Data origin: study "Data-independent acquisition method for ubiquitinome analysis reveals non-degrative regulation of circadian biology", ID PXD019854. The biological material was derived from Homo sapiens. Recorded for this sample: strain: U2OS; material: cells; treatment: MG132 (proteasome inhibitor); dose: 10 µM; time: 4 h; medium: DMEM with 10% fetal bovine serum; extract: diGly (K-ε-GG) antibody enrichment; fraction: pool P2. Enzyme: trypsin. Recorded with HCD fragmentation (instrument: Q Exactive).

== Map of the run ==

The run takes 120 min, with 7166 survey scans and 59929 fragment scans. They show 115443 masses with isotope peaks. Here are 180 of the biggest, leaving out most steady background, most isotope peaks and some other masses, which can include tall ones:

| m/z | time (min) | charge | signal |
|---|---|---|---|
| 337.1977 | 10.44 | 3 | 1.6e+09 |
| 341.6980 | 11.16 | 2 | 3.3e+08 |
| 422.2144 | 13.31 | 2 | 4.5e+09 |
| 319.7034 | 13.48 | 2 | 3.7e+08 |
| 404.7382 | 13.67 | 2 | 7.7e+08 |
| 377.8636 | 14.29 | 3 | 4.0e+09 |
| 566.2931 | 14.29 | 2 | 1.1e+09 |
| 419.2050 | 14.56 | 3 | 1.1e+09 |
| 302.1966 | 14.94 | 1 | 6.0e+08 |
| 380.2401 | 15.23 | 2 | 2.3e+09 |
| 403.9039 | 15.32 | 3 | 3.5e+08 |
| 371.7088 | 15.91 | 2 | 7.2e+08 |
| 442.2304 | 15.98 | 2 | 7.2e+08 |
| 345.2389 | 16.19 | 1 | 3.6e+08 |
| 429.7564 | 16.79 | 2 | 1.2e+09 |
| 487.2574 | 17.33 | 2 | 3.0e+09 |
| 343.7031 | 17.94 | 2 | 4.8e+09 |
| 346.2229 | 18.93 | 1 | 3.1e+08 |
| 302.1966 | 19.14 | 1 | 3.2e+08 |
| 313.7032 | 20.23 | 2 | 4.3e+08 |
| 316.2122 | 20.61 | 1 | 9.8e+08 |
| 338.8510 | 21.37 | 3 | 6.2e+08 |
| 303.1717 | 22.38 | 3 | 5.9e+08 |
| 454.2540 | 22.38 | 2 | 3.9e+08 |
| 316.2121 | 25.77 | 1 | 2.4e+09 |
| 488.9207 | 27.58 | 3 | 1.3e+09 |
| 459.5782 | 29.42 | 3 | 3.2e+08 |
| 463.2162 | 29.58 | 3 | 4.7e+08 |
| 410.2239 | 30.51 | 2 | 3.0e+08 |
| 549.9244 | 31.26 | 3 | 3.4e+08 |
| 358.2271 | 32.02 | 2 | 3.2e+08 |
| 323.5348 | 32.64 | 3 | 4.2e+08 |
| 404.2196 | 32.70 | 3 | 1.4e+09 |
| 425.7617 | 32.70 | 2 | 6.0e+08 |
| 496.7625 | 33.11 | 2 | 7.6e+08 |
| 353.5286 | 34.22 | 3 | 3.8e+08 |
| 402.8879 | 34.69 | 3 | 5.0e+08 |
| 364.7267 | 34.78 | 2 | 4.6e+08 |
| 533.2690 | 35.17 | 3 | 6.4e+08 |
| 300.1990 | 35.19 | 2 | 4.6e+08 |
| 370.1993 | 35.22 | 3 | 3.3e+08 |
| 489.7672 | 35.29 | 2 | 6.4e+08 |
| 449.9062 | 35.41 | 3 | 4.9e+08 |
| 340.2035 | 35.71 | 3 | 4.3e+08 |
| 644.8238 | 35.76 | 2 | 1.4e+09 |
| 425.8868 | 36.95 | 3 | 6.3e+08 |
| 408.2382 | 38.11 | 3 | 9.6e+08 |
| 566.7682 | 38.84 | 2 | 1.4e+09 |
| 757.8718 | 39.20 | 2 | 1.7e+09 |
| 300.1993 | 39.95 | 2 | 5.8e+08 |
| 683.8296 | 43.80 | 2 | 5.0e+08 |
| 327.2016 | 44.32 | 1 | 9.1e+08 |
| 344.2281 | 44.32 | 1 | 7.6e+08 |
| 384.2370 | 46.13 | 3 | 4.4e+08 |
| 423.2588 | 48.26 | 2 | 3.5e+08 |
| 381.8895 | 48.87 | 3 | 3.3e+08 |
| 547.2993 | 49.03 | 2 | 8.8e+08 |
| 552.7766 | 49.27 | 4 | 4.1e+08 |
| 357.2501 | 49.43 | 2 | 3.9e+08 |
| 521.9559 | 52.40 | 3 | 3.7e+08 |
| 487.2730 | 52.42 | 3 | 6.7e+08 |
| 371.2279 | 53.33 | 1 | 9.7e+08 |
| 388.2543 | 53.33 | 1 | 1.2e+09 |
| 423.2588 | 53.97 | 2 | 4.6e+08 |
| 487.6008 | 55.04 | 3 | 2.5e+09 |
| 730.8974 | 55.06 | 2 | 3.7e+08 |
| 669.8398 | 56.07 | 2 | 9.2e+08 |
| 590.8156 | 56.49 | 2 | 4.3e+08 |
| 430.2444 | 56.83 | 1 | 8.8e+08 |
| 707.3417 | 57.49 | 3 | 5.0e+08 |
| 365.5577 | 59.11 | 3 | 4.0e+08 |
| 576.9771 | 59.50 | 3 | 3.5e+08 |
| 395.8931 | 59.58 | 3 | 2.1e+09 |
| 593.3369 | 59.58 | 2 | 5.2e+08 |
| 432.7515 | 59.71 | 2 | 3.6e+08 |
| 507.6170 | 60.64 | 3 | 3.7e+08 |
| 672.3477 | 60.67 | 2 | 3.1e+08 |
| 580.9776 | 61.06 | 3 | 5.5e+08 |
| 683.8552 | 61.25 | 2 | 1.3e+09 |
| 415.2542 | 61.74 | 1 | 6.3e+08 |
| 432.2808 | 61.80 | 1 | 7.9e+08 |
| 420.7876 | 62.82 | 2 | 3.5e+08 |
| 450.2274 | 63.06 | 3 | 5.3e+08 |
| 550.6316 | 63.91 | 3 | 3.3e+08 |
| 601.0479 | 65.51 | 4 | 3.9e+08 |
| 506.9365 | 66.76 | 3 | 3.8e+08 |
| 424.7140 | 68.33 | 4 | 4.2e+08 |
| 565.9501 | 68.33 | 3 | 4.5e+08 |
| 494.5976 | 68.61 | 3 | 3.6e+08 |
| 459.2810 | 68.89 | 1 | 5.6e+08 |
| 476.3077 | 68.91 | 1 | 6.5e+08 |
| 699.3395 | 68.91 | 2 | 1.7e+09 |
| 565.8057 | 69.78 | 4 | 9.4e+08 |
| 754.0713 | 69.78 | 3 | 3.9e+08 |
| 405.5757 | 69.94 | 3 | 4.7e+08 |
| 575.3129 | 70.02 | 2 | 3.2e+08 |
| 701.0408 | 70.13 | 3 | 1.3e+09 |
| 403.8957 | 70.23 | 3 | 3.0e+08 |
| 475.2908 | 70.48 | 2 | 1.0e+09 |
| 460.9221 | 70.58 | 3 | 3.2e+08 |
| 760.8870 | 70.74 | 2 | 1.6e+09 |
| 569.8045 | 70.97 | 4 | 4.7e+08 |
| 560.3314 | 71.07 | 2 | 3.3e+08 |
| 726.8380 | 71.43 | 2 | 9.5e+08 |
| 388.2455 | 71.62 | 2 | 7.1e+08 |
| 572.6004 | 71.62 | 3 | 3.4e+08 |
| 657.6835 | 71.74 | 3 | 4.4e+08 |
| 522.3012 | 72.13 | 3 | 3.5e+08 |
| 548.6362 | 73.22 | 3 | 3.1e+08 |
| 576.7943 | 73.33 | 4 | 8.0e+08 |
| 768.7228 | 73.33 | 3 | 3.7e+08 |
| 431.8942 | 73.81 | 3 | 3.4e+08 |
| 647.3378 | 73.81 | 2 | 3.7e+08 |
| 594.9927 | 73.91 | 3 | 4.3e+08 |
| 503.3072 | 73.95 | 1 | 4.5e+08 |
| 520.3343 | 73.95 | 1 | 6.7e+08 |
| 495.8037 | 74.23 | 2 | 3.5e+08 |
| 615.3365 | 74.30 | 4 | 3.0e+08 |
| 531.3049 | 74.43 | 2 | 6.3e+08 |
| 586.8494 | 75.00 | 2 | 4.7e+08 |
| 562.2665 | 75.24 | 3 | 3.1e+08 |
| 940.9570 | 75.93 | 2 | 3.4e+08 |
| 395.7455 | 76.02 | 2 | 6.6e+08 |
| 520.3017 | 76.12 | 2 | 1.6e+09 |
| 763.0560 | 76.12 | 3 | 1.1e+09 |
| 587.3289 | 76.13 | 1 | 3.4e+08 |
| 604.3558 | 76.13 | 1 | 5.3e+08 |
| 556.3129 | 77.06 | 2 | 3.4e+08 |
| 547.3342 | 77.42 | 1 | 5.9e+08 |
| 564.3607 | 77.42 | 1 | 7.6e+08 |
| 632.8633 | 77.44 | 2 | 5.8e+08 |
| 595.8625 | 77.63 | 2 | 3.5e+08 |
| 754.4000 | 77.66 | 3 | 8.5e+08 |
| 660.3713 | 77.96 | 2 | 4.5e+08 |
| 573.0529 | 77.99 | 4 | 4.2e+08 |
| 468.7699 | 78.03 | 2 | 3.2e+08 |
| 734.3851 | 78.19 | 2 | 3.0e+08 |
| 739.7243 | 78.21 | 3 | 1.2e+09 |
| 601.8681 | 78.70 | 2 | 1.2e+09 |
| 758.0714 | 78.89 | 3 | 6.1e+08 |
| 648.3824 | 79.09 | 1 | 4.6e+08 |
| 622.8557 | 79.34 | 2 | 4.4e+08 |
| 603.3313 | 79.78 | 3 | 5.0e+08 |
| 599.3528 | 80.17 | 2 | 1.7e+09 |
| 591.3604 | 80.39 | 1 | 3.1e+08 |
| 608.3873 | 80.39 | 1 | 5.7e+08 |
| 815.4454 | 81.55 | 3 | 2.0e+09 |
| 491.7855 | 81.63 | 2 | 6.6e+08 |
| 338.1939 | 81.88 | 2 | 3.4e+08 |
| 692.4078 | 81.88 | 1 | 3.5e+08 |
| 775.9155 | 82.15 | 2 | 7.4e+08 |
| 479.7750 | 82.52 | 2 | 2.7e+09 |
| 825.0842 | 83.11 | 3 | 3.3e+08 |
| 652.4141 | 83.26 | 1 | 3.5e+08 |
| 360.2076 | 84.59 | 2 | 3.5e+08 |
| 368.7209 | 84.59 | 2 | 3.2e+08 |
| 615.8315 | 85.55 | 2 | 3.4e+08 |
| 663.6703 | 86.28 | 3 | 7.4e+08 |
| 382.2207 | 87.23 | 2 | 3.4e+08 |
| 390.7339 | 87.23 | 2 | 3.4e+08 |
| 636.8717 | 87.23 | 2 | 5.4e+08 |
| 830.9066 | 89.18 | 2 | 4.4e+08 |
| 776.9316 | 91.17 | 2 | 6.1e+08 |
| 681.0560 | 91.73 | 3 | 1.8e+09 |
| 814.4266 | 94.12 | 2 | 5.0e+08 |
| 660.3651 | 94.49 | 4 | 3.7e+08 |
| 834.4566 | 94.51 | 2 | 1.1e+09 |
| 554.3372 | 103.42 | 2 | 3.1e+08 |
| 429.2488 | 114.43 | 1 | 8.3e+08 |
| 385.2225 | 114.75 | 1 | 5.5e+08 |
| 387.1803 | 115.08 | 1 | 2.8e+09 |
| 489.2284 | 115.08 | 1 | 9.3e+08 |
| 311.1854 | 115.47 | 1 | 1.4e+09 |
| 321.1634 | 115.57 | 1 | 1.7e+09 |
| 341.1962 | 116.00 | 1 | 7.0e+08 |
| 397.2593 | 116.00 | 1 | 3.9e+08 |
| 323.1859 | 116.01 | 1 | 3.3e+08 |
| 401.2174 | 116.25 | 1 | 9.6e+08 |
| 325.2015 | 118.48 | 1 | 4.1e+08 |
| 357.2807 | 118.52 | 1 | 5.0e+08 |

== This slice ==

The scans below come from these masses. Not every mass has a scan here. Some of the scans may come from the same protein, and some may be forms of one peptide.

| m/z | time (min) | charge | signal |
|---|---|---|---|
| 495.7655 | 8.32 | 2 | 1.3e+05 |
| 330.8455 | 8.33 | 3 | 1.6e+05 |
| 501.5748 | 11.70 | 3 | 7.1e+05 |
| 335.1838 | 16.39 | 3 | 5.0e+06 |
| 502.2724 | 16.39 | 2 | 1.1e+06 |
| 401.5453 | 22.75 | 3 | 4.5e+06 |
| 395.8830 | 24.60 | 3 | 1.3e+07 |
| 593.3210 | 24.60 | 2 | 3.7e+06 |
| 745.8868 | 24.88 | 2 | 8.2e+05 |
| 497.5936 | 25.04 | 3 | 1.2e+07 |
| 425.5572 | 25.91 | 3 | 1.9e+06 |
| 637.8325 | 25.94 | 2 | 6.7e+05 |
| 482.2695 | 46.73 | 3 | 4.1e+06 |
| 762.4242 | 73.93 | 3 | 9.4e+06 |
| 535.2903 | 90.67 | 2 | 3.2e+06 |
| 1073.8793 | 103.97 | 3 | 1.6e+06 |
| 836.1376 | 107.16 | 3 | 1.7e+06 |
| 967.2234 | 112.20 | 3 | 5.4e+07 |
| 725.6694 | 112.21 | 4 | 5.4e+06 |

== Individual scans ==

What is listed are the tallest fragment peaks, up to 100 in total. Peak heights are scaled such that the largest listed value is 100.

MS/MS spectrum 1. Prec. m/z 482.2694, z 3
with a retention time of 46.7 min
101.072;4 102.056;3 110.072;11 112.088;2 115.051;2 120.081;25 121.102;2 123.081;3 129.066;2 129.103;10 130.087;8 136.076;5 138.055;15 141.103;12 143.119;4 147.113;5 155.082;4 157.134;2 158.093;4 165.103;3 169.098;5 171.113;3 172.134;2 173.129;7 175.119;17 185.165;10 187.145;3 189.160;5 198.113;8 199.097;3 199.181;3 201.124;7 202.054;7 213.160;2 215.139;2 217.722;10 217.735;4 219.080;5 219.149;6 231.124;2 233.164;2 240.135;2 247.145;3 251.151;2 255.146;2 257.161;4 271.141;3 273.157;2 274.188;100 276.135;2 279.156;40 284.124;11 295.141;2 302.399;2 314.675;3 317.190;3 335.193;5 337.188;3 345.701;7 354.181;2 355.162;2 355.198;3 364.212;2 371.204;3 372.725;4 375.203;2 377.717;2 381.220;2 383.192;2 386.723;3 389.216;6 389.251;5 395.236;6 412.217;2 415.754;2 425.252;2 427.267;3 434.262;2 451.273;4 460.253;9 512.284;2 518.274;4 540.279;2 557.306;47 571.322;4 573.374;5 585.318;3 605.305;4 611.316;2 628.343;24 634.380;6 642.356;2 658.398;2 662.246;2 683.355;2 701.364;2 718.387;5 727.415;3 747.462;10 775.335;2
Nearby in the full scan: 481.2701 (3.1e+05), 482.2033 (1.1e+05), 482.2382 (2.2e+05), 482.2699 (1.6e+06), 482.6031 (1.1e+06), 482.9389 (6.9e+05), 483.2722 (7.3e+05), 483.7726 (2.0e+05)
Interpreted peaks: imm(Q) (101.072), imm(R-NH3) (112.088), imm(F) (120.081), int AP-CO (141.103), int VA-CO (143.119), y1-NH3 (158.093), int AP (169.098), int VA (171.113), a2 (173.129), y1 (175.119), b2 (201.124), int FV-CO (219.149), int APA (240.135), int FV (247.145), y2-NH3 (257.161), y2 (274.188), int QF (276.135), y5^2+ (279.156), int PAD (284.124), y6^2+ (314.675), int APAD (355.162), y7^2+ (364.212), y3-H2O (371.204), int QFV (375.203), int PADV (383.192), y3 (389.216), b3-H2O (425.252), y4 (460.253), int K[GG]QF (518.274), y5-NH3 (540.279), y5 (557.306), b4 (571.322), int SK[GG]QF (605.305), y6-NH3 (611.316), y6 (628.343), b5-NH3 (701.364), b5 (718.387), y7 (727.415)
Proposed peptide: ISK[GG]QFVAPADVR [confident]
Protein: Uncharacterized protein ZSWIM9 (ZSWIM9, Q86XI8)

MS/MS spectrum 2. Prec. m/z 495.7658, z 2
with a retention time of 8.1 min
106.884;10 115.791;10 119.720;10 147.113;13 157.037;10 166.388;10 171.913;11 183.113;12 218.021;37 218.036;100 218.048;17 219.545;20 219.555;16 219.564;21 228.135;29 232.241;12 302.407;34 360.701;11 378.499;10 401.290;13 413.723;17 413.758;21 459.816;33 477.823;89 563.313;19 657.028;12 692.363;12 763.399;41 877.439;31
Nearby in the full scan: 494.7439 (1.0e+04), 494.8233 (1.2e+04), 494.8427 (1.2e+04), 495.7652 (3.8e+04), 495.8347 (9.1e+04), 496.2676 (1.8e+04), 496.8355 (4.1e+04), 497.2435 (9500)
Interpreted peaks: y1 (147.113), b2 (228.135), y4 (563.313), y5 (692.363), y6 (763.399), y7 (877.439)
Proposed peptide: INAEK[GG]SSK [confident]
Protein: Protein dpy-30 homolog (DPY30, Q9C005)

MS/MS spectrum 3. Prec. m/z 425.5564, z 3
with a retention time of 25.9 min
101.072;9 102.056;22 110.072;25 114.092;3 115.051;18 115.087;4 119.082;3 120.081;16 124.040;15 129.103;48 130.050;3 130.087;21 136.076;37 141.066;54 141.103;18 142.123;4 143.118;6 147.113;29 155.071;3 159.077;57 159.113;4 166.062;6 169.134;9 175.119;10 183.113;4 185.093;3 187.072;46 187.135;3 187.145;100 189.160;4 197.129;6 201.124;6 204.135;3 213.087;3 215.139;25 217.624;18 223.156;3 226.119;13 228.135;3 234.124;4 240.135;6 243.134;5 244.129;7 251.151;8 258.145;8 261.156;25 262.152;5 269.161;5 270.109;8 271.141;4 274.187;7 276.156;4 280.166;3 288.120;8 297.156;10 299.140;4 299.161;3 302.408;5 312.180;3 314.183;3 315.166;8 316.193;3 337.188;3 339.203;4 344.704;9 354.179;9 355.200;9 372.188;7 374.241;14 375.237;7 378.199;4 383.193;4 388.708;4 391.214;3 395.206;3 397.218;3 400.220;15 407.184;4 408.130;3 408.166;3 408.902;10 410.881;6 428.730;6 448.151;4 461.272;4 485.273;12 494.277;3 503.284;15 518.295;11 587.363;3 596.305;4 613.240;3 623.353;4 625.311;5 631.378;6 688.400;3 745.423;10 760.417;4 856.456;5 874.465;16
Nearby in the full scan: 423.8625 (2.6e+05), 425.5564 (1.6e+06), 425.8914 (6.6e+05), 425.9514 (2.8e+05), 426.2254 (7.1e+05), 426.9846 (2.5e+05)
Interpreted peaks: imm(E) (102.056), y1-H2O (129.103), y1-NH3 (130.087), y1 (147.113), a2 (159.077), b2 (187.072), y2-NH3 (244.129), y2 (261.156), b3-H2O (270.109), b3 (288.120), y3 (374.241), b4-H2O (383.193), y6-H2O^2+ (428.730), y4-H2O (485.273), y7^2+ (494.277), y4 (503.284), y5 (745.423), y6-H2O (856.456), y6 (874.465)
Proposed peptide: GETIEK[GG]ELNK [probable]
Protein: Protein MON2 homolog (MON2, Q7Z3U7)

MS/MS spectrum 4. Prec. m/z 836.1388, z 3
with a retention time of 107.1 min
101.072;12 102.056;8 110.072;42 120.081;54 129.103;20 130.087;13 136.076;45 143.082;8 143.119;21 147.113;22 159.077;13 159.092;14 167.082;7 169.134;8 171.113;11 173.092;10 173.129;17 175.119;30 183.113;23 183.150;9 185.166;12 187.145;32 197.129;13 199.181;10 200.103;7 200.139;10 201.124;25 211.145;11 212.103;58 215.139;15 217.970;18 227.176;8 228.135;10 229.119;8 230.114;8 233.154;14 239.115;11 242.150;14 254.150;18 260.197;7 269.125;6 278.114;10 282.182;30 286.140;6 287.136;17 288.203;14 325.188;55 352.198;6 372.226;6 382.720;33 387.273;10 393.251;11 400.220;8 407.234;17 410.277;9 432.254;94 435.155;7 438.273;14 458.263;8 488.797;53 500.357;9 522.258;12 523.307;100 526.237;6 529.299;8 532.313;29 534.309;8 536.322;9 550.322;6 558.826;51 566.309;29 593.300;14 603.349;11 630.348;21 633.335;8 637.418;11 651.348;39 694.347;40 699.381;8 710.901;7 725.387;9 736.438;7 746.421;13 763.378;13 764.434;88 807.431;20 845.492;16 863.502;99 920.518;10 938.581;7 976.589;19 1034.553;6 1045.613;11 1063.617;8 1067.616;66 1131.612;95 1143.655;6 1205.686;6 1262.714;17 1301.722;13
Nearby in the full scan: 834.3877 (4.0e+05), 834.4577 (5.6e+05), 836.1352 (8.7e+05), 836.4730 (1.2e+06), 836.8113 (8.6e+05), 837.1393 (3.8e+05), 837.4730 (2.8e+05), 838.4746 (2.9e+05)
Interpreted peaks: imm(H) (110.072), y1-H2O (129.103), y1-NH3 (130.087), int AA (143.082), int GI-CO (143.119), y1 (147.113), int SA (159.077), int GI (171.113), int TA (173.092), int IS-CO (173.129), int IS-H2O (183.113), int IP-CO (183.150), int TI-CO (187.145), int TI-H2O (197.129), int IL-CO (199.181), int AAG (200.103), int NL-CO (200.139), int IS (201.124), int IP (211.145), int PN (212.103), int TI (215.139), int IL (227.176), int NL (228.135), int DI (229.119), int SAA (230.114), b2 (239.115), int AGI (242.150), y2 (260.197), int SAAG (287.136), int IPN (325.188), b3 (352.198), b7^2+ (382.720), y3 (407.234), b8^2+ (432.254), int TADM[Oxidation] (435.155), int IPNL (438.273), y4-CH4SO (458.263), b9^2+ (488.797), y4 (522.258), b10-H2O^2+ (523.307), y5-CH4SO (529.299), b10^2+ (532.313), y10-CH4SO^2+ (534.309), b5 (536.322), b11-H2O^2+ (558.826), y10^2+ (566.309), y5 (593.300), b12^2+ (603.349), y6-CH4SO (630.348), b6-H2O (633.335), b6 (651.348), y6 (694.347), a7 (736.438), b7-H2O (746.421), b7 (764.434), y7 (807.431), b8-H2O (845.492), b8 (863.502), y8 (920.518), b9 (976.589), y9 (1034.553), b10-H2O (1045.613), b10 (1063.617), y10-CH4SO (1067.616), y10 (1131.612), b12 (1205.686), b13 (1262.714), y12 (1301.722)
Proposed peptide: HTILADIVISAAGIPNLITADM[Oxidation]IK [confident]
Protein: Bifunctional methylenetetrahydrofolate dehydrogenase/cyclohydrolase, mitochondrial (MTHFD2, P13995)

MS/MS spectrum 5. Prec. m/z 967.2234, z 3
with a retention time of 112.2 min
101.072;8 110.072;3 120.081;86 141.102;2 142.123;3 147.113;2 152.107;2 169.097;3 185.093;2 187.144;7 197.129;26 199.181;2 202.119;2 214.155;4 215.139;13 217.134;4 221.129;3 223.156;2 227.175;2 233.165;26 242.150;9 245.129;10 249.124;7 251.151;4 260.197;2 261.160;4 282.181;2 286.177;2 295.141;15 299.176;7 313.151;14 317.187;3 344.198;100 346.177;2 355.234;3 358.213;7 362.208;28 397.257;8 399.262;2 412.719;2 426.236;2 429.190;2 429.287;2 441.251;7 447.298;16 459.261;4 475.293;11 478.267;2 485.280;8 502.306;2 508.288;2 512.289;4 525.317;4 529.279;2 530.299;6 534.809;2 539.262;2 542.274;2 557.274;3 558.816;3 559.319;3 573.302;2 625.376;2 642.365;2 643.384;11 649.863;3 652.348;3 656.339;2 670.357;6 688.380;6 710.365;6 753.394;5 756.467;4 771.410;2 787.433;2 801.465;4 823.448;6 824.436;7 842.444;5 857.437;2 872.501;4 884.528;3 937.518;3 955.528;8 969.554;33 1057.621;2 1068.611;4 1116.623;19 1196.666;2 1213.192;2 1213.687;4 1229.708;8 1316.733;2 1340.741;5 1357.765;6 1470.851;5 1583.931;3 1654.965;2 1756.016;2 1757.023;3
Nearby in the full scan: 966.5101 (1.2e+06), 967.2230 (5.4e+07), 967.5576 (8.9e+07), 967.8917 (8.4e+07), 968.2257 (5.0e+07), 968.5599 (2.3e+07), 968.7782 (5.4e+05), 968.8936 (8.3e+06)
Interpreted peaks: imm(Q) (101.072), imm(H) (110.072), imm(F) (120.081), int PA-CO (141.102), y1 (147.113), int PA (169.097), int PS (185.093), a2 (187.144), b2-H2O (197.129), int LI-CO (199.181), int IQ-CO (214.155), b2 (215.139), int PF-CO (217.134), int TF-CO (221.129), int HI-CO (223.156), int LI (227.175), int FI-CO (233.165), int IQ (242.150), int PF (245.129), int TF (249.124), int HI (251.151), y2 (260.197), int FI (261.160), int PAL (282.181), int LTA (286.177), int PSQ-H2O (295.141), int PSQ (313.151), b3-H2O (344.198), int LIQ (355.234), int FIP (358.213), b3 (362.208), y3 (397.257), int LTAL (399.262), int IPSQ (426.236), int YQH (429.190), a4 (447.298), int TFIP (459.261), b4 (475.293), y8^2+ (485.280), int IQIF (502.306), y4-NH3 (508.288), y4 (525.317), int PFLTA (530.299), int LYQH (542.274), int PSQPF (557.274), y9^2+ (558.816), y9^2+ 13C (559.319), int PALYQ (573.302), int PFLTAL (643.384), int PSQPFL (670.357), y5 (688.380), int PALYQH (710.365), b7 (787.433), y6 (801.465), y7 (872.501), y8 (969.554), y9 (1116.623), y21^2+ (1213.192), y21^2+ 13C (1213.687), y10 (1229.708), b12 (1316.733), y11-NH3 (1340.741), y11 (1357.765), y12 (1470.851), y13 (1583.931), y14 (1654.965), y15 (1756.016), y15 13C (1757.023)
Proposed peptide: LTFIPSQPFLTALIQIFPALYQHIK [confident]
Protein: Protein MON2 homolog (MON2, Q7Z3U7)

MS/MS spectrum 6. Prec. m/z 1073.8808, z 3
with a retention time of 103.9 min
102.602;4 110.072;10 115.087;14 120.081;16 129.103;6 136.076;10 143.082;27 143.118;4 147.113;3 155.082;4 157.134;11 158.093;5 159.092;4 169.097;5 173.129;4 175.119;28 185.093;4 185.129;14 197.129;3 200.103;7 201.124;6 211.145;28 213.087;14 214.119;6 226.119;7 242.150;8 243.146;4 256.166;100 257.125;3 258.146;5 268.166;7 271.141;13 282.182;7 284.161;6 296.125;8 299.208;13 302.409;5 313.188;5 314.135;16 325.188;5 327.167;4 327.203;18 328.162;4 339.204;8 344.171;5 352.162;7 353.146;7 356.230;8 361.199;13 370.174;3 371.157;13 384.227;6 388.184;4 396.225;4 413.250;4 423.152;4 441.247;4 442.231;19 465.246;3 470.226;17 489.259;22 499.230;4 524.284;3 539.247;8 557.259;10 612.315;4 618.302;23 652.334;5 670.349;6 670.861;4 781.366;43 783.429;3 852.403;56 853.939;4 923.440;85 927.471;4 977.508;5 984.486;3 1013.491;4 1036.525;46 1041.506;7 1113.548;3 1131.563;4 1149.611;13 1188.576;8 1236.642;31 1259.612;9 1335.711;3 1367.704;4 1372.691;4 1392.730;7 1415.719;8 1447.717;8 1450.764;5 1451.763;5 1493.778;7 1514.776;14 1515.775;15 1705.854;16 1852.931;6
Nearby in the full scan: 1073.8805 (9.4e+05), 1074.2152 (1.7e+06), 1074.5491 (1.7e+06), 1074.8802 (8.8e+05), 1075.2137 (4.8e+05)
Interpreted peaks: imm(H) (110.072), a2 (115.087), imm(F) (120.081), imm(Y) (136.076), b2 (143.082), int AL-CO (157.134), y1-NH3 (158.093), imm(W) (159.092), int SL-CO (173.129), y1 (175.119), int PD-CO (185.093), int AL (185.129), int SL (201.124), int PD (213.087), int LAG (242.150), b3 (256.166), int TGV (258.146), int PDT-H2O (296.125), a4 (299.208), int ALAG (313.188), int PDT (314.135), b4 (327.203), y2-NH3 (344.171), int DHV (352.162), a5 (356.230), y2 (361.199), int PDTG (371.157), b5 (384.227), a6 (413.250), b6 (441.247), int LDHV (465.246), int PDTGV (470.226), y3 (489.259), int DHVF (499.230), b7-H2O (524.284), int PDTGVS (557.259), y4 (618.302), y5 (781.366), y6 (852.403), y7 (923.440), y8 (1036.525), y9 (1149.611), y10 (1236.642), y11 (1335.711), b14 (1367.704), y12 (1392.730), y13 (1493.778), b15 (1514.776), b15 13C (1515.775), y15 (1705.854), y16 (1852.931)
Proposed peptide: AALAGGTTM[Oxidation]ILDHVFPDTGVSLLAAYEQWR [confident]
Protein: Dihydropyrimidinase-related protein 4 (DPYSL4, O14531)

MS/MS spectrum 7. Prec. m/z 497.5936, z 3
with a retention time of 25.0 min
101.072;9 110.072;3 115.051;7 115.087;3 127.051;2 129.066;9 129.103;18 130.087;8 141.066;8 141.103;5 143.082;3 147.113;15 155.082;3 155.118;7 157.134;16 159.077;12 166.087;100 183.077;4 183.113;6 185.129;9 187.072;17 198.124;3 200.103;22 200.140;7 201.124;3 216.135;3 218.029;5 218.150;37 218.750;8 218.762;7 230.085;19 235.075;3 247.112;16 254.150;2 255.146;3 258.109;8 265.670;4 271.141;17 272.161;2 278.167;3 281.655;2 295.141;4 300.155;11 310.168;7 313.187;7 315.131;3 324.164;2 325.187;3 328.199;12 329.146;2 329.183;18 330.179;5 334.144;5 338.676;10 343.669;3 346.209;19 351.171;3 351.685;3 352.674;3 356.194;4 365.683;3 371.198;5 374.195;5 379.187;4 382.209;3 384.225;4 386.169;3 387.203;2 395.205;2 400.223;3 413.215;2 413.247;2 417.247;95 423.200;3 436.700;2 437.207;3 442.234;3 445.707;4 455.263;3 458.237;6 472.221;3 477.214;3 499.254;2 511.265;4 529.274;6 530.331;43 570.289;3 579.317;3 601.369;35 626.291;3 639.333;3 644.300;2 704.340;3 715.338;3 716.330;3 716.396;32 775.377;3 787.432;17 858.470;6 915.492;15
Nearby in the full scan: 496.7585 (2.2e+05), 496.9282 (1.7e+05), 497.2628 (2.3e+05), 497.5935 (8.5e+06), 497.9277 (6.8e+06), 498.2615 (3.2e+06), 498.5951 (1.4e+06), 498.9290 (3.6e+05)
Interpreted peaks: imm(Q) (101.072), int AA-CO (115.087), int GA (129.066), y1-H2O (129.103), y1-NH3 (130.087), int AA (143.082), y1 (147.113), int AI-CO (157.134), int AD-CO (159.077), b2-CH4SO (183.113), int AI (185.129), int AD (187.072), int AQ (200.103), y2-H2O (200.140), y2-NH3 (201.124), y2 (218.150), int M[Oxidation]S (235.075), b2 (247.112), int AAD (258.109), y5^2+ (265.670), int AQA (271.141), int DAI (300.155), int IAQ (313.187), int GAAD (315.131), y3-H2O (328.199), int AADA (329.146), y3-NH3 (329.183), int SK[GG] (330.179), b3 (334.144), b6-H2O^2+ (343.669), y3 (346.209), b6^2+ (352.674), b7-H2O^2+ (379.187), int AIAQ (384.225), y4-NH3 (400.223), y4 (417.247), b8-H2O^2+ (436.700), b8^2+ (445.707), int SK[GG]GA (458.237), b9-H2O^2+ (472.221), int M[Oxidation]SK[GG] (477.214), y5 (530.331), y11^2+ (579.317), y6 (601.369), b6 (704.340), y7 (716.396), b7 (775.377), y8 (787.432), y9 (858.470), y10 (915.492)
Proposed peptide: VM[Oxidation]SK[GG]GAADAIAQAK [confident]
Protein: Dihydropyrimidinase-related protein 4 (DPYSL4, O14531)

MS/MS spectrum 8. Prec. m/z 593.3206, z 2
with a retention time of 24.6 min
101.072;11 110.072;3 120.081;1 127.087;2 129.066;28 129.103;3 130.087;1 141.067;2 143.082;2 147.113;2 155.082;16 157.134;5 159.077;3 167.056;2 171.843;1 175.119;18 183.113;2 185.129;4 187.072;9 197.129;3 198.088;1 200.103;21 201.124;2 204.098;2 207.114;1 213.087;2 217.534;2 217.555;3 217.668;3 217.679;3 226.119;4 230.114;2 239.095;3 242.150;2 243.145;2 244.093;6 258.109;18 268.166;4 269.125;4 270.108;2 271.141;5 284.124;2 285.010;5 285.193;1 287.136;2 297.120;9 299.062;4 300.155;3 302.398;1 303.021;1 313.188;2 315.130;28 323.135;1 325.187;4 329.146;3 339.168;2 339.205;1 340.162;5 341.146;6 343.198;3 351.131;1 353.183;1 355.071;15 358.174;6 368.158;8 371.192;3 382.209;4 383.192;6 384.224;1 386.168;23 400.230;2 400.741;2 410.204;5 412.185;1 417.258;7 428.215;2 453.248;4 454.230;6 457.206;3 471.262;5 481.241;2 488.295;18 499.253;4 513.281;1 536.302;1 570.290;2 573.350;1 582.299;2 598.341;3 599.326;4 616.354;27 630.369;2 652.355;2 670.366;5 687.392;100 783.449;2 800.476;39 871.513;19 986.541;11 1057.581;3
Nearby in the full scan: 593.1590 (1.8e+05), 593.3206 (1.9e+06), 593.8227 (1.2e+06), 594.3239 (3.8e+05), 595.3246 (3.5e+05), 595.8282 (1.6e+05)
Interpreted peaks: a2 (101.072), b2 (129.066), int AA (143.082), int AI-CO (157.134), int AD-CO (159.077), y1 (175.119), int AI (185.129), int AD (187.072), b3 (200.103), int AAD (258.109), int AQA (271.141), a4 (287.136), b4-H2O (297.120), int DAI (300.155), int IAQ (313.188), b4 (315.130), int AADA (329.146), a5 (358.174), b5-H2O (368.158), int ADAI (371.192), int AIAQ (384.224), b5 (386.168), y2-NH3 (400.230), y6^2+ (400.741), y2 (417.258), b6-H2O (481.241), y3 (488.295), b6 (499.253), int AQAK[GG] (513.281), b7 (570.290), y4-H2O (598.341), y4-NH3 (599.326), y4 (616.354), y5-NH3 (670.366), y5 (687.392), y6-NH3 (783.449), y6 (800.476), y7 (871.513), y8 (986.541), y9 (1057.581)
Proposed peptide: GAADAIAQAK[GG]R [confident]
Protein: Dihydropyrimidinase-related protein 4 (DPYSL4, O14531)

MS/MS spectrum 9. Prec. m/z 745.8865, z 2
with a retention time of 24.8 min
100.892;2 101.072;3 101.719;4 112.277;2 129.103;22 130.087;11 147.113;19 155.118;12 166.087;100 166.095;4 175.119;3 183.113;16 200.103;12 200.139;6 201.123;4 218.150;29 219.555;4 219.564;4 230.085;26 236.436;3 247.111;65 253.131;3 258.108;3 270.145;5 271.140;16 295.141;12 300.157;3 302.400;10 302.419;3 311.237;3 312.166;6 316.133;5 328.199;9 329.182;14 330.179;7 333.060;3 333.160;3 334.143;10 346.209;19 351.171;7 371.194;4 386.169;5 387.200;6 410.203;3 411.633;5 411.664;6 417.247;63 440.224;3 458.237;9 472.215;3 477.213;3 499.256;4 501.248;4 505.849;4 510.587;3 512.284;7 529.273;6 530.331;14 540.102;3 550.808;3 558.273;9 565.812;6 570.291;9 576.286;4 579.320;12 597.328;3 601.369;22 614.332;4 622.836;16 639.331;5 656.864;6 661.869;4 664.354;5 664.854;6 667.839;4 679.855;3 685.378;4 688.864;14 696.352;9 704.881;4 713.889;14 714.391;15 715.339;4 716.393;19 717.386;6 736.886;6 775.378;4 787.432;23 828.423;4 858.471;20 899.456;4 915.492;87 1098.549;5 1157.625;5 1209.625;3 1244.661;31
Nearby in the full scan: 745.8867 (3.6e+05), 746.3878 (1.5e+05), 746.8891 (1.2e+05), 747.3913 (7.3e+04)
The same neutral mass as scan 7, at another charge and at about the same time. Recurring here: that scan's y4, y5, y6, y7, y8, y9, y10 and y11^2+.
Interpreted peaks: imm(Q) (101.072), y1-H2O (129.103), y1-NH3 (130.087), y1 (147.113), b2-CH4SO (183.113), int AQ (200.103), y2-H2O (200.139), y2-NH3 (201.123), y2 (218.150), b2 (247.111), int AAD (258.108), b3-CH4SO (270.145), int AQA (271.140), int DAI (300.157), int SK[GG]-H2O (312.166), b3-H2O (316.133), y3-H2O (328.199), y3-NH3 (329.182), int SK[GG] (330.179), b3 (334.143), y3 (346.209), int ADAI (371.194), int SK[GG]G (387.200), y4 (417.247), int SK[GG]GA (458.237), b9-H2O^2+ (472.215), int M[Oxidation]SK[GG] (477.213), b4-CH4SO (512.284), y5 (530.331), b4-H2O (558.273), b4 (576.286), y11^2+ (579.320), y6 (601.369), y12^2+ (622.836), y13-CH4SO^2+ (664.354), y13-CH4SO^2+ 13C (664.854), y13^2+ (696.352), precursor-CH4SO^2+ (713.889), precursor-CH4SO^2+ 13C (714.391), y7 (716.393), precursor-H2O^2+ (736.886), b7 (775.378), y8 (787.432), y9 (858.471), y10 (915.492), y11 (1157.625), b12-CH4SO (1209.625), y12 (1244.661)
Proposed peptide: VM[Oxidation]SK[GG]GAADAIAQAK [confident]
Protein: Dihydropyrimidinase-related protein 4 (DPYSL4, O14531)

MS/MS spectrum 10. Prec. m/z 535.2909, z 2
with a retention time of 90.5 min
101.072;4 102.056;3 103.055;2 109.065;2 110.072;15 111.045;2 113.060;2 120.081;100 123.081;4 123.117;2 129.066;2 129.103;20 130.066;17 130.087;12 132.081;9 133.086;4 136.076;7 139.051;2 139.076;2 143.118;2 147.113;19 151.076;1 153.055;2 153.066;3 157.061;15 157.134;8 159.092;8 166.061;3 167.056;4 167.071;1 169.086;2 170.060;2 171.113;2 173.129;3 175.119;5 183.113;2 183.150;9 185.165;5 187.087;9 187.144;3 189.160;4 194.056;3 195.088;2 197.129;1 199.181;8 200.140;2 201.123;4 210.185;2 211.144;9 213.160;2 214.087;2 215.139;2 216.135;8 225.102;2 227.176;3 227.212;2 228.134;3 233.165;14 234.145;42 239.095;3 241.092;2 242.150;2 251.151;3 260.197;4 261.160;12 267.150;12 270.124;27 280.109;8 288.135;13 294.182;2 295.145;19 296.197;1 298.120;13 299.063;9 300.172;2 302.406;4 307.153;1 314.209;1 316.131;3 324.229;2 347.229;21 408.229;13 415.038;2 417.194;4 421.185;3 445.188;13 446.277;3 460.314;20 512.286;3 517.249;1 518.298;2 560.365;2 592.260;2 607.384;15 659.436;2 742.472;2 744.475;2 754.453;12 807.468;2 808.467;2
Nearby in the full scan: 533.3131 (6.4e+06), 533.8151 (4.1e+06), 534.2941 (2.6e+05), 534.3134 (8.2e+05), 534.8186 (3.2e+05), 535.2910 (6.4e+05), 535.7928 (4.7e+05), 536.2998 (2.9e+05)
Interpreted peaks: a1 (102.056), imm(F) (120.081), y1-H2O (129.103), y1-NH3 (130.087), y1 (147.113), imm(W) (159.092), int IS-CO (173.129), int IS-H2O (183.113), int LI-CO (199.181), int IS (201.123), y2-H2O (216.135), int LI (227.176), int FL-CO (233.165), y2 (234.145), int FL (261.160), int FF-CO (267.150), a2 (288.135), int FF (295.145), int LIS-H2O (296.197), b2-H2O (298.120), int LIS (314.209), b2 (316.131), y3 (347.229), int FFL (408.229), b3-H2O (445.188), y4 (460.314), b4-H2O (592.260), y5 (607.384), y6 (754.453)
Proposed peptide: EWFFLISK [possible] / EWFFLLSK [possible]
Protein: E3 ubiquitin-protein ligase NEDD4 (NEDD4, P46934) (or a close relative)

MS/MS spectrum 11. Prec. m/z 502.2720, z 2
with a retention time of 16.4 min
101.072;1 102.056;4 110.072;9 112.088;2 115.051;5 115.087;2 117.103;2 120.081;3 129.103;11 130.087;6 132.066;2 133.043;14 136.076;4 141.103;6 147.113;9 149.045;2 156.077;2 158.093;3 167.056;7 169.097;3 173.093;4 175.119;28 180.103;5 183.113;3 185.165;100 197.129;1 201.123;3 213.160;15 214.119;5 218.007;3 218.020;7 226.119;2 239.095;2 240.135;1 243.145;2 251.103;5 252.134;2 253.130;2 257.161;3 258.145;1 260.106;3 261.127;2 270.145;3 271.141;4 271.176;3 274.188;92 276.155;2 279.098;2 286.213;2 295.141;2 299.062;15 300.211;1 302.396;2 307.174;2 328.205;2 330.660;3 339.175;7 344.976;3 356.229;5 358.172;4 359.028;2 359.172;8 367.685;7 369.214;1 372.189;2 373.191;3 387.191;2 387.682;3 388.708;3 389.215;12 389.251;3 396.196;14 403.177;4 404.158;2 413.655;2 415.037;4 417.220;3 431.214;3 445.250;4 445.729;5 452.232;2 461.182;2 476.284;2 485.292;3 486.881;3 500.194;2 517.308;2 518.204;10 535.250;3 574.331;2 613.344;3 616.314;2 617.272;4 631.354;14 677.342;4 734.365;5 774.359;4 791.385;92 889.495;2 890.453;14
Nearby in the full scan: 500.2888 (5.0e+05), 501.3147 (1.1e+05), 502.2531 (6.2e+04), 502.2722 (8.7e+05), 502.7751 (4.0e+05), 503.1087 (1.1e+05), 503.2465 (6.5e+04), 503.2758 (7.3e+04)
Interpreted peaks: imm(R-NH3) (112.088), imm(C(cam)) (133.043), y1-NH3 (158.093), y1 (175.119), a2 (185.165), b2 (213.160), y2-NH3 (257.161), int VC[Carbamidomethyl] (260.106), y2 (274.188), y4-H2O^2+ (307.174), int K[GG]D (358.172), y3-NH3 (372.189), b3 (373.191), y5-H2O^2+ (387.191), y5-NH3^2+ (387.682), y3 (389.215), y5^2+ (396.196), int C[Carbamidomethyl]K[GG] (403.177), y6^2+ (445.729), int C[Carbamidomethyl]K[GG]D (518.204), y4-H2O (613.344), int VC[Carbamidomethyl]K[GG]D (617.272), y4 (631.354), y5-NH3 (774.359), y5 (791.385), y6 (890.453)
Proposed peptide: LVC[Carbamidomethyl]K[GG]DVR [confident]
Protein: Uncharacterized protein ZSWIM9 (ZSWIM9, Q86XI8)

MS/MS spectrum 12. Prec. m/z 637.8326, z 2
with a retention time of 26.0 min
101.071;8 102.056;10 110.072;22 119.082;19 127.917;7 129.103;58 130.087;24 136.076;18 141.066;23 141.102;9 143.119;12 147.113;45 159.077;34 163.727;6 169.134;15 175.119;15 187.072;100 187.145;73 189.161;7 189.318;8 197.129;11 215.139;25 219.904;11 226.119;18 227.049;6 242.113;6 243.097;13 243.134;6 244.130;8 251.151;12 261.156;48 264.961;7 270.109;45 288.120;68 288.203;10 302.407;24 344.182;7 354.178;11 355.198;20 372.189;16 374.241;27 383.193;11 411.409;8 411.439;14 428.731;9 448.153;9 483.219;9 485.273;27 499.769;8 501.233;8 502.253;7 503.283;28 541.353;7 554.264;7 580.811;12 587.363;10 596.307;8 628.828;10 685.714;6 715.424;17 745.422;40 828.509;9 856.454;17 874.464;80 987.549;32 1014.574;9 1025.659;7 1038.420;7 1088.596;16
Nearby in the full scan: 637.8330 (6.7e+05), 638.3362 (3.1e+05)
The same neutral mass as scan 3, in a different charge state and at about the same time. Shared peaks include scan 3's b2, b3, y1, y2, y3, y4, y5 and y6.
Interpreted peaks: imm(E) (102.056), y1-H2O (129.103), y1-NH3 (130.087), y1 (147.113), a2 (159.077), b2 (187.072), int TI-CO (187.145), int TI-H2O (197.129), int TI (215.139), int IE (243.134), y2-NH3 (244.130), y2 (261.156), b3-H2O (270.109), b3 (288.120), int ETI (344.182), int EK[GG]-H2O (354.178), int EK[GG] (372.189), y3 (374.241), b4-H2O (383.193), y6-H2O^2+ (428.731), int EK[GG]E-H2O (483.219), y4-H2O (485.273), int EK[GG]E (501.233), y4 (503.283), precursor-H2O^2+ (628.828), y5 (745.422), y6-H2O (856.454), y6 (874.464), y7 (987.549), y8 (1088.596)
Proposed peptide: GETIEK[GG]ELNK [confident]
Protein: Protein MON2 homolog (MON2, Q7Z3U7)

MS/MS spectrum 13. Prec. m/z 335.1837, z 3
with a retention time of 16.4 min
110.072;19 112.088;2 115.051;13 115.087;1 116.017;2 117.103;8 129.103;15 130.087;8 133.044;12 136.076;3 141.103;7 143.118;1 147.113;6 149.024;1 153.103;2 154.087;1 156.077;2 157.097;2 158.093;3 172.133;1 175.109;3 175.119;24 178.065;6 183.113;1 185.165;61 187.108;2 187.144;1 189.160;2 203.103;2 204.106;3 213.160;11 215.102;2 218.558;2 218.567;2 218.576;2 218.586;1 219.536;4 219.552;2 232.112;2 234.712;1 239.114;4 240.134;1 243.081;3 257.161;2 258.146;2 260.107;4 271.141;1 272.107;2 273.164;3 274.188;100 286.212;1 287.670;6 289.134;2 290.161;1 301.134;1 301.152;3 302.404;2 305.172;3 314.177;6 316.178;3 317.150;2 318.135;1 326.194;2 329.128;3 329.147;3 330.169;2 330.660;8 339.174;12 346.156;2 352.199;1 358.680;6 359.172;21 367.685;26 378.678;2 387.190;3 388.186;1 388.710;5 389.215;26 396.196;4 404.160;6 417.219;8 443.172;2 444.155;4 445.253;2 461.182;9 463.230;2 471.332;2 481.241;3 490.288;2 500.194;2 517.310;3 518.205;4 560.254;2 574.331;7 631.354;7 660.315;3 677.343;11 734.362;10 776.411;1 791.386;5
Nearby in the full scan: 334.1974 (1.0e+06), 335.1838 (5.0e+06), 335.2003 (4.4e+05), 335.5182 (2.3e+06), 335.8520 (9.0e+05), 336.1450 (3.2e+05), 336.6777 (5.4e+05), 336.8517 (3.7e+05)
The same neutral mass as scan 11, in a different charge state and at about the same time. Shared peaks include that scan's b2, y1, y2, y3, y4, y5 and y5^2+.
Interpreted peaks: imm(R-NH3) (112.088), imm(C(cam)) (133.044), y1-NH3 (158.093), y1 (175.119), a2 (185.165), b2 (213.160), y2-NH3 (257.161), y2 (274.188), y4^2+ (316.178), y5-H2O^2+ (387.190), y3 (389.215), y5^2+ (396.196), int C[Carbamidomethyl]K[GG]D (518.205), y4 (631.354), y5 (791.386)
Proposed peptide: LVC[Carbamidomethyl]K[GG]DVR [confident]
Protein: Uncharacterized protein ZSWIM9 (ZSWIM9, Q86XI8)

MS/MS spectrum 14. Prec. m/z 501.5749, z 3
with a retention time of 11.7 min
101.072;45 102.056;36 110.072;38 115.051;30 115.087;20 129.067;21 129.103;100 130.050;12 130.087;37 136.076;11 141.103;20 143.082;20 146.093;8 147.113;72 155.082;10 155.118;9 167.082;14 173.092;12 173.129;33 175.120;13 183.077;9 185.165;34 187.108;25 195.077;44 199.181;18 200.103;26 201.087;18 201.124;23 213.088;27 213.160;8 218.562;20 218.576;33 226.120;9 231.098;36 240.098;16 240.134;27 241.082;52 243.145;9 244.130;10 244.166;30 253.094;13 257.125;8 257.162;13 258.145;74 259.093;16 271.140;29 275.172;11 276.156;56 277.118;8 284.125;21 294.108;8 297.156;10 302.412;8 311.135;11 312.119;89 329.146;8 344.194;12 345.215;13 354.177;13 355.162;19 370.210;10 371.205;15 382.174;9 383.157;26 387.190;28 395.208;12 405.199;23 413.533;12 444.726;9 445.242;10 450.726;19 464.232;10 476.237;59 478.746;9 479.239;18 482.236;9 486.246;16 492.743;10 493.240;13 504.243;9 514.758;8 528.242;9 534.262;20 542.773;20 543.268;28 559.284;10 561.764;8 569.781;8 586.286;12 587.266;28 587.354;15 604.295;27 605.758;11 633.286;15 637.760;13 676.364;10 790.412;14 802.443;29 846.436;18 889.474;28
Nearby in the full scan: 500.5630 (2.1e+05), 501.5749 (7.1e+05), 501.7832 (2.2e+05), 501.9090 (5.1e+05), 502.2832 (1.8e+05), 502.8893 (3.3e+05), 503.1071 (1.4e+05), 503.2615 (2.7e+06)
Interpreted peaks: imm(Q) (101.072), a1 (102.056), y1-H2O (129.103), y1-NH3 (130.087), y1 (147.113), a2 (231.098), b2-H2O (241.082), y2-H2O (258.145), b2 (259.093), int AAQ (271.140), y2 (276.156), int QAE-H2O (311.135), b3-H2O (312.119), int QAE (329.146), b4-H2O (383.157), y3-H2O (387.190), y3 (405.199), y4 (476.237), y7-H2O^2+ (478.746), y7-NH3^2+ (479.239), y8-H2O^2+ (542.773), y8-NH3^2+ (543.268), y5-H2O (586.286), y5-NH3 (587.266), y5 (604.295), y6 (846.436)
Proposed peptide: EEAAQQK[GG]QAEEK [confident]
Protein: Protein MON2 homolog (MON2, Q7Z3U7)

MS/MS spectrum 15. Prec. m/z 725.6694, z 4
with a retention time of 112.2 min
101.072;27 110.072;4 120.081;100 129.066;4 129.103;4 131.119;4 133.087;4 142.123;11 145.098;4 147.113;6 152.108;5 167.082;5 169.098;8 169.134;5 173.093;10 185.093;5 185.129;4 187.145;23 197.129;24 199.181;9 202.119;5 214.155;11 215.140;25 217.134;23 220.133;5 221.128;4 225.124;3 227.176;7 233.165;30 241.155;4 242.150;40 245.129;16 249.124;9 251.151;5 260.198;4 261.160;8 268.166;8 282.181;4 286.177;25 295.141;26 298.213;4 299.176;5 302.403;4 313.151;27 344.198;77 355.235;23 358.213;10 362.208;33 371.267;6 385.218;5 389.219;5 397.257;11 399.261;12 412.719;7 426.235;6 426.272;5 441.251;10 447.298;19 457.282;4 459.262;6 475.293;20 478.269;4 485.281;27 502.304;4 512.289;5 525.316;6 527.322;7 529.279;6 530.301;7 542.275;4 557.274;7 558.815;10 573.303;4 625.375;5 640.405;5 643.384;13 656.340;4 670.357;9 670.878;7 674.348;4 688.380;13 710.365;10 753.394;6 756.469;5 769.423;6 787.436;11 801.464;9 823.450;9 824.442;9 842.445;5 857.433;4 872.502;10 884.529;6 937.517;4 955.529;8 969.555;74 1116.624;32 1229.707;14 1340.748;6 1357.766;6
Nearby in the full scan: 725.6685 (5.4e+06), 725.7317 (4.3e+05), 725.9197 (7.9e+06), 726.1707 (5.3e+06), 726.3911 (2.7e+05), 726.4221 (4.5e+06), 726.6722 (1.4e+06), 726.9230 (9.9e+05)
The same neutral mass as scan 5, at another charge and at about the same time. The peaks in common include that scan's y6, y7, y8, y8^2+, y9, y9^2+, y10 and y11.
Interpreted peaks: imm(Q) (101.072), imm(H) (110.072), imm(F) (120.081), y1-H2O (129.103), int TA-CO (145.098), y1 (147.113), int PS-H2O (167.082), int PA (169.098), int TA (173.093), int PS (185.093), int AL (185.129), a2 (187.145), b2-H2O (197.129), int LI-CO (199.181), int IQ-CO (214.155), b2 (215.140), int PF-CO (217.134), int TF-CO (221.128), int LI (227.176), int FI-CO (233.165), int IQ (242.150), int PF (245.129), int TF (249.124), int HI (251.151), y2 (260.198), int FI (261.160), int LTA-H2O (268.166), int PAL (282.181), int LTA (286.177), int PSQ-H2O (295.141), int ALI (298.213), int PSQ (313.151), b3-H2O (344.198), int LIQ (355.235), int FIP (358.213), b3 (362.208), int QIF (389.219), y3 (397.257), int LTAL (399.261), int IPSQ (426.235), int ALIQ (426.272), a4 (447.298), b4-H2O (457.282), int TFIP (459.262), b4 (475.293), y8^2+ (485.281), int IQIF (502.304), y4 (525.316), int PFLTA (530.301), int LYQH (542.275), int PSQPF (557.274), y9^2+ (558.815), int PALYQ (573.303), int PFLTAL (643.384), int PSQPFL (670.357), y11-NH3^2+ (670.878), y5 (688.380), int PALYQH (710.365), b7-H2O (769.423), b7 (787.436), y6 (801.464), y7 (872.502), y8 (969.555), y9 (1116.624), y10 (1229.707), y11-NH3 (1340.748), y11 (1357.766)
Proposed peptide: LTFIPSQPFLTALIQIFPALYQHIK [confident]
Protein: Protein MON2 homolog (MON2, Q7Z3U7)

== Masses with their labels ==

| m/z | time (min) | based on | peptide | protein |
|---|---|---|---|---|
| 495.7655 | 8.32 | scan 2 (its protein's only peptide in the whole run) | INAEK[GG]SSK | DPY30 (rests on one peptide) |
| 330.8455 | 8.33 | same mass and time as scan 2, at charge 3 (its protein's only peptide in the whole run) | INAEK[GG]SSK | DPY30 (rests on one peptide) |
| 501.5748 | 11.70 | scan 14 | EEAAQQK[GG]QAEEK | MON2 |
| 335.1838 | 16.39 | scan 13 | LVC[Carbamidomethyl]K[GG]DVR | ZSWIM9 |
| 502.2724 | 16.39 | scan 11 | LVC[Carbamidomethyl]K[GG]DVR | ZSWIM9 |
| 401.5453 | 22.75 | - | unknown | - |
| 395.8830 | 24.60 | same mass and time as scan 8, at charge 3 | GAADAIAQAK[GG]R | DPYSL4 |
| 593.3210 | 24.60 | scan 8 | GAADAIAQAK[GG]R | DPYSL4 |
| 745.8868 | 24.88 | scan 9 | VM[Oxidation]SK[GG]GAADAIAQAK | DPYSL4 |
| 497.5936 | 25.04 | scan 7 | VM[Oxidation]SK[GG]GAADAIAQAK | DPYSL4 |
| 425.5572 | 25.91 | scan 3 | GETIEK[GG]ELNK | MON2 |
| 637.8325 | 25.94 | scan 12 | GETIEK[GG]ELNK | MON2 |
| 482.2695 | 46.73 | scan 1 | ISK[GG]QFVAPADVR | ZSWIM9 |
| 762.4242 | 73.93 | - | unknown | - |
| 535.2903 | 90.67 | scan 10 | EWFFLISK (I or L uncertain) | NEDD4 (or a close relative) |
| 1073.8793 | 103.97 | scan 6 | AALAGGTTM[Oxidation]ILDHVFPDTGVSLLAAYEQWR | DPYSL4 |
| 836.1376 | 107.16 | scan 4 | HTILADIVISAAGIPNLITADM[Oxidation]IK | MTHFD2 |
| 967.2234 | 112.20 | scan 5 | LTFIPSQPFLTALIQIFPALYQHIK | MON2 |
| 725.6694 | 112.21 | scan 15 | LTFIPSQPFLTALIQIFPALYQHIK | MON2 |

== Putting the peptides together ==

- Scans 1, 11 and 13: 2 peptides of Uncharacterized protein ZSWIM9 (ZSWIM9, Q86XI8). These scans cover residues 78-84 and 154-165 of its 627 residues.
- Scans 3, 5, 12, 14 and 15: 3 peptides of Protein MON2 homolog (MON2, Q7Z3U7). These scans cover residues 983-1004 and 1264-1288 of its 1717 residues.
- Scans 6, 7, 8 and 9: 3 peptides of Dihydropyrimidinase-related protein 4 (DPYSL4, O14531). These scans cover residues 95-124 and 255-269 of its 572 residues.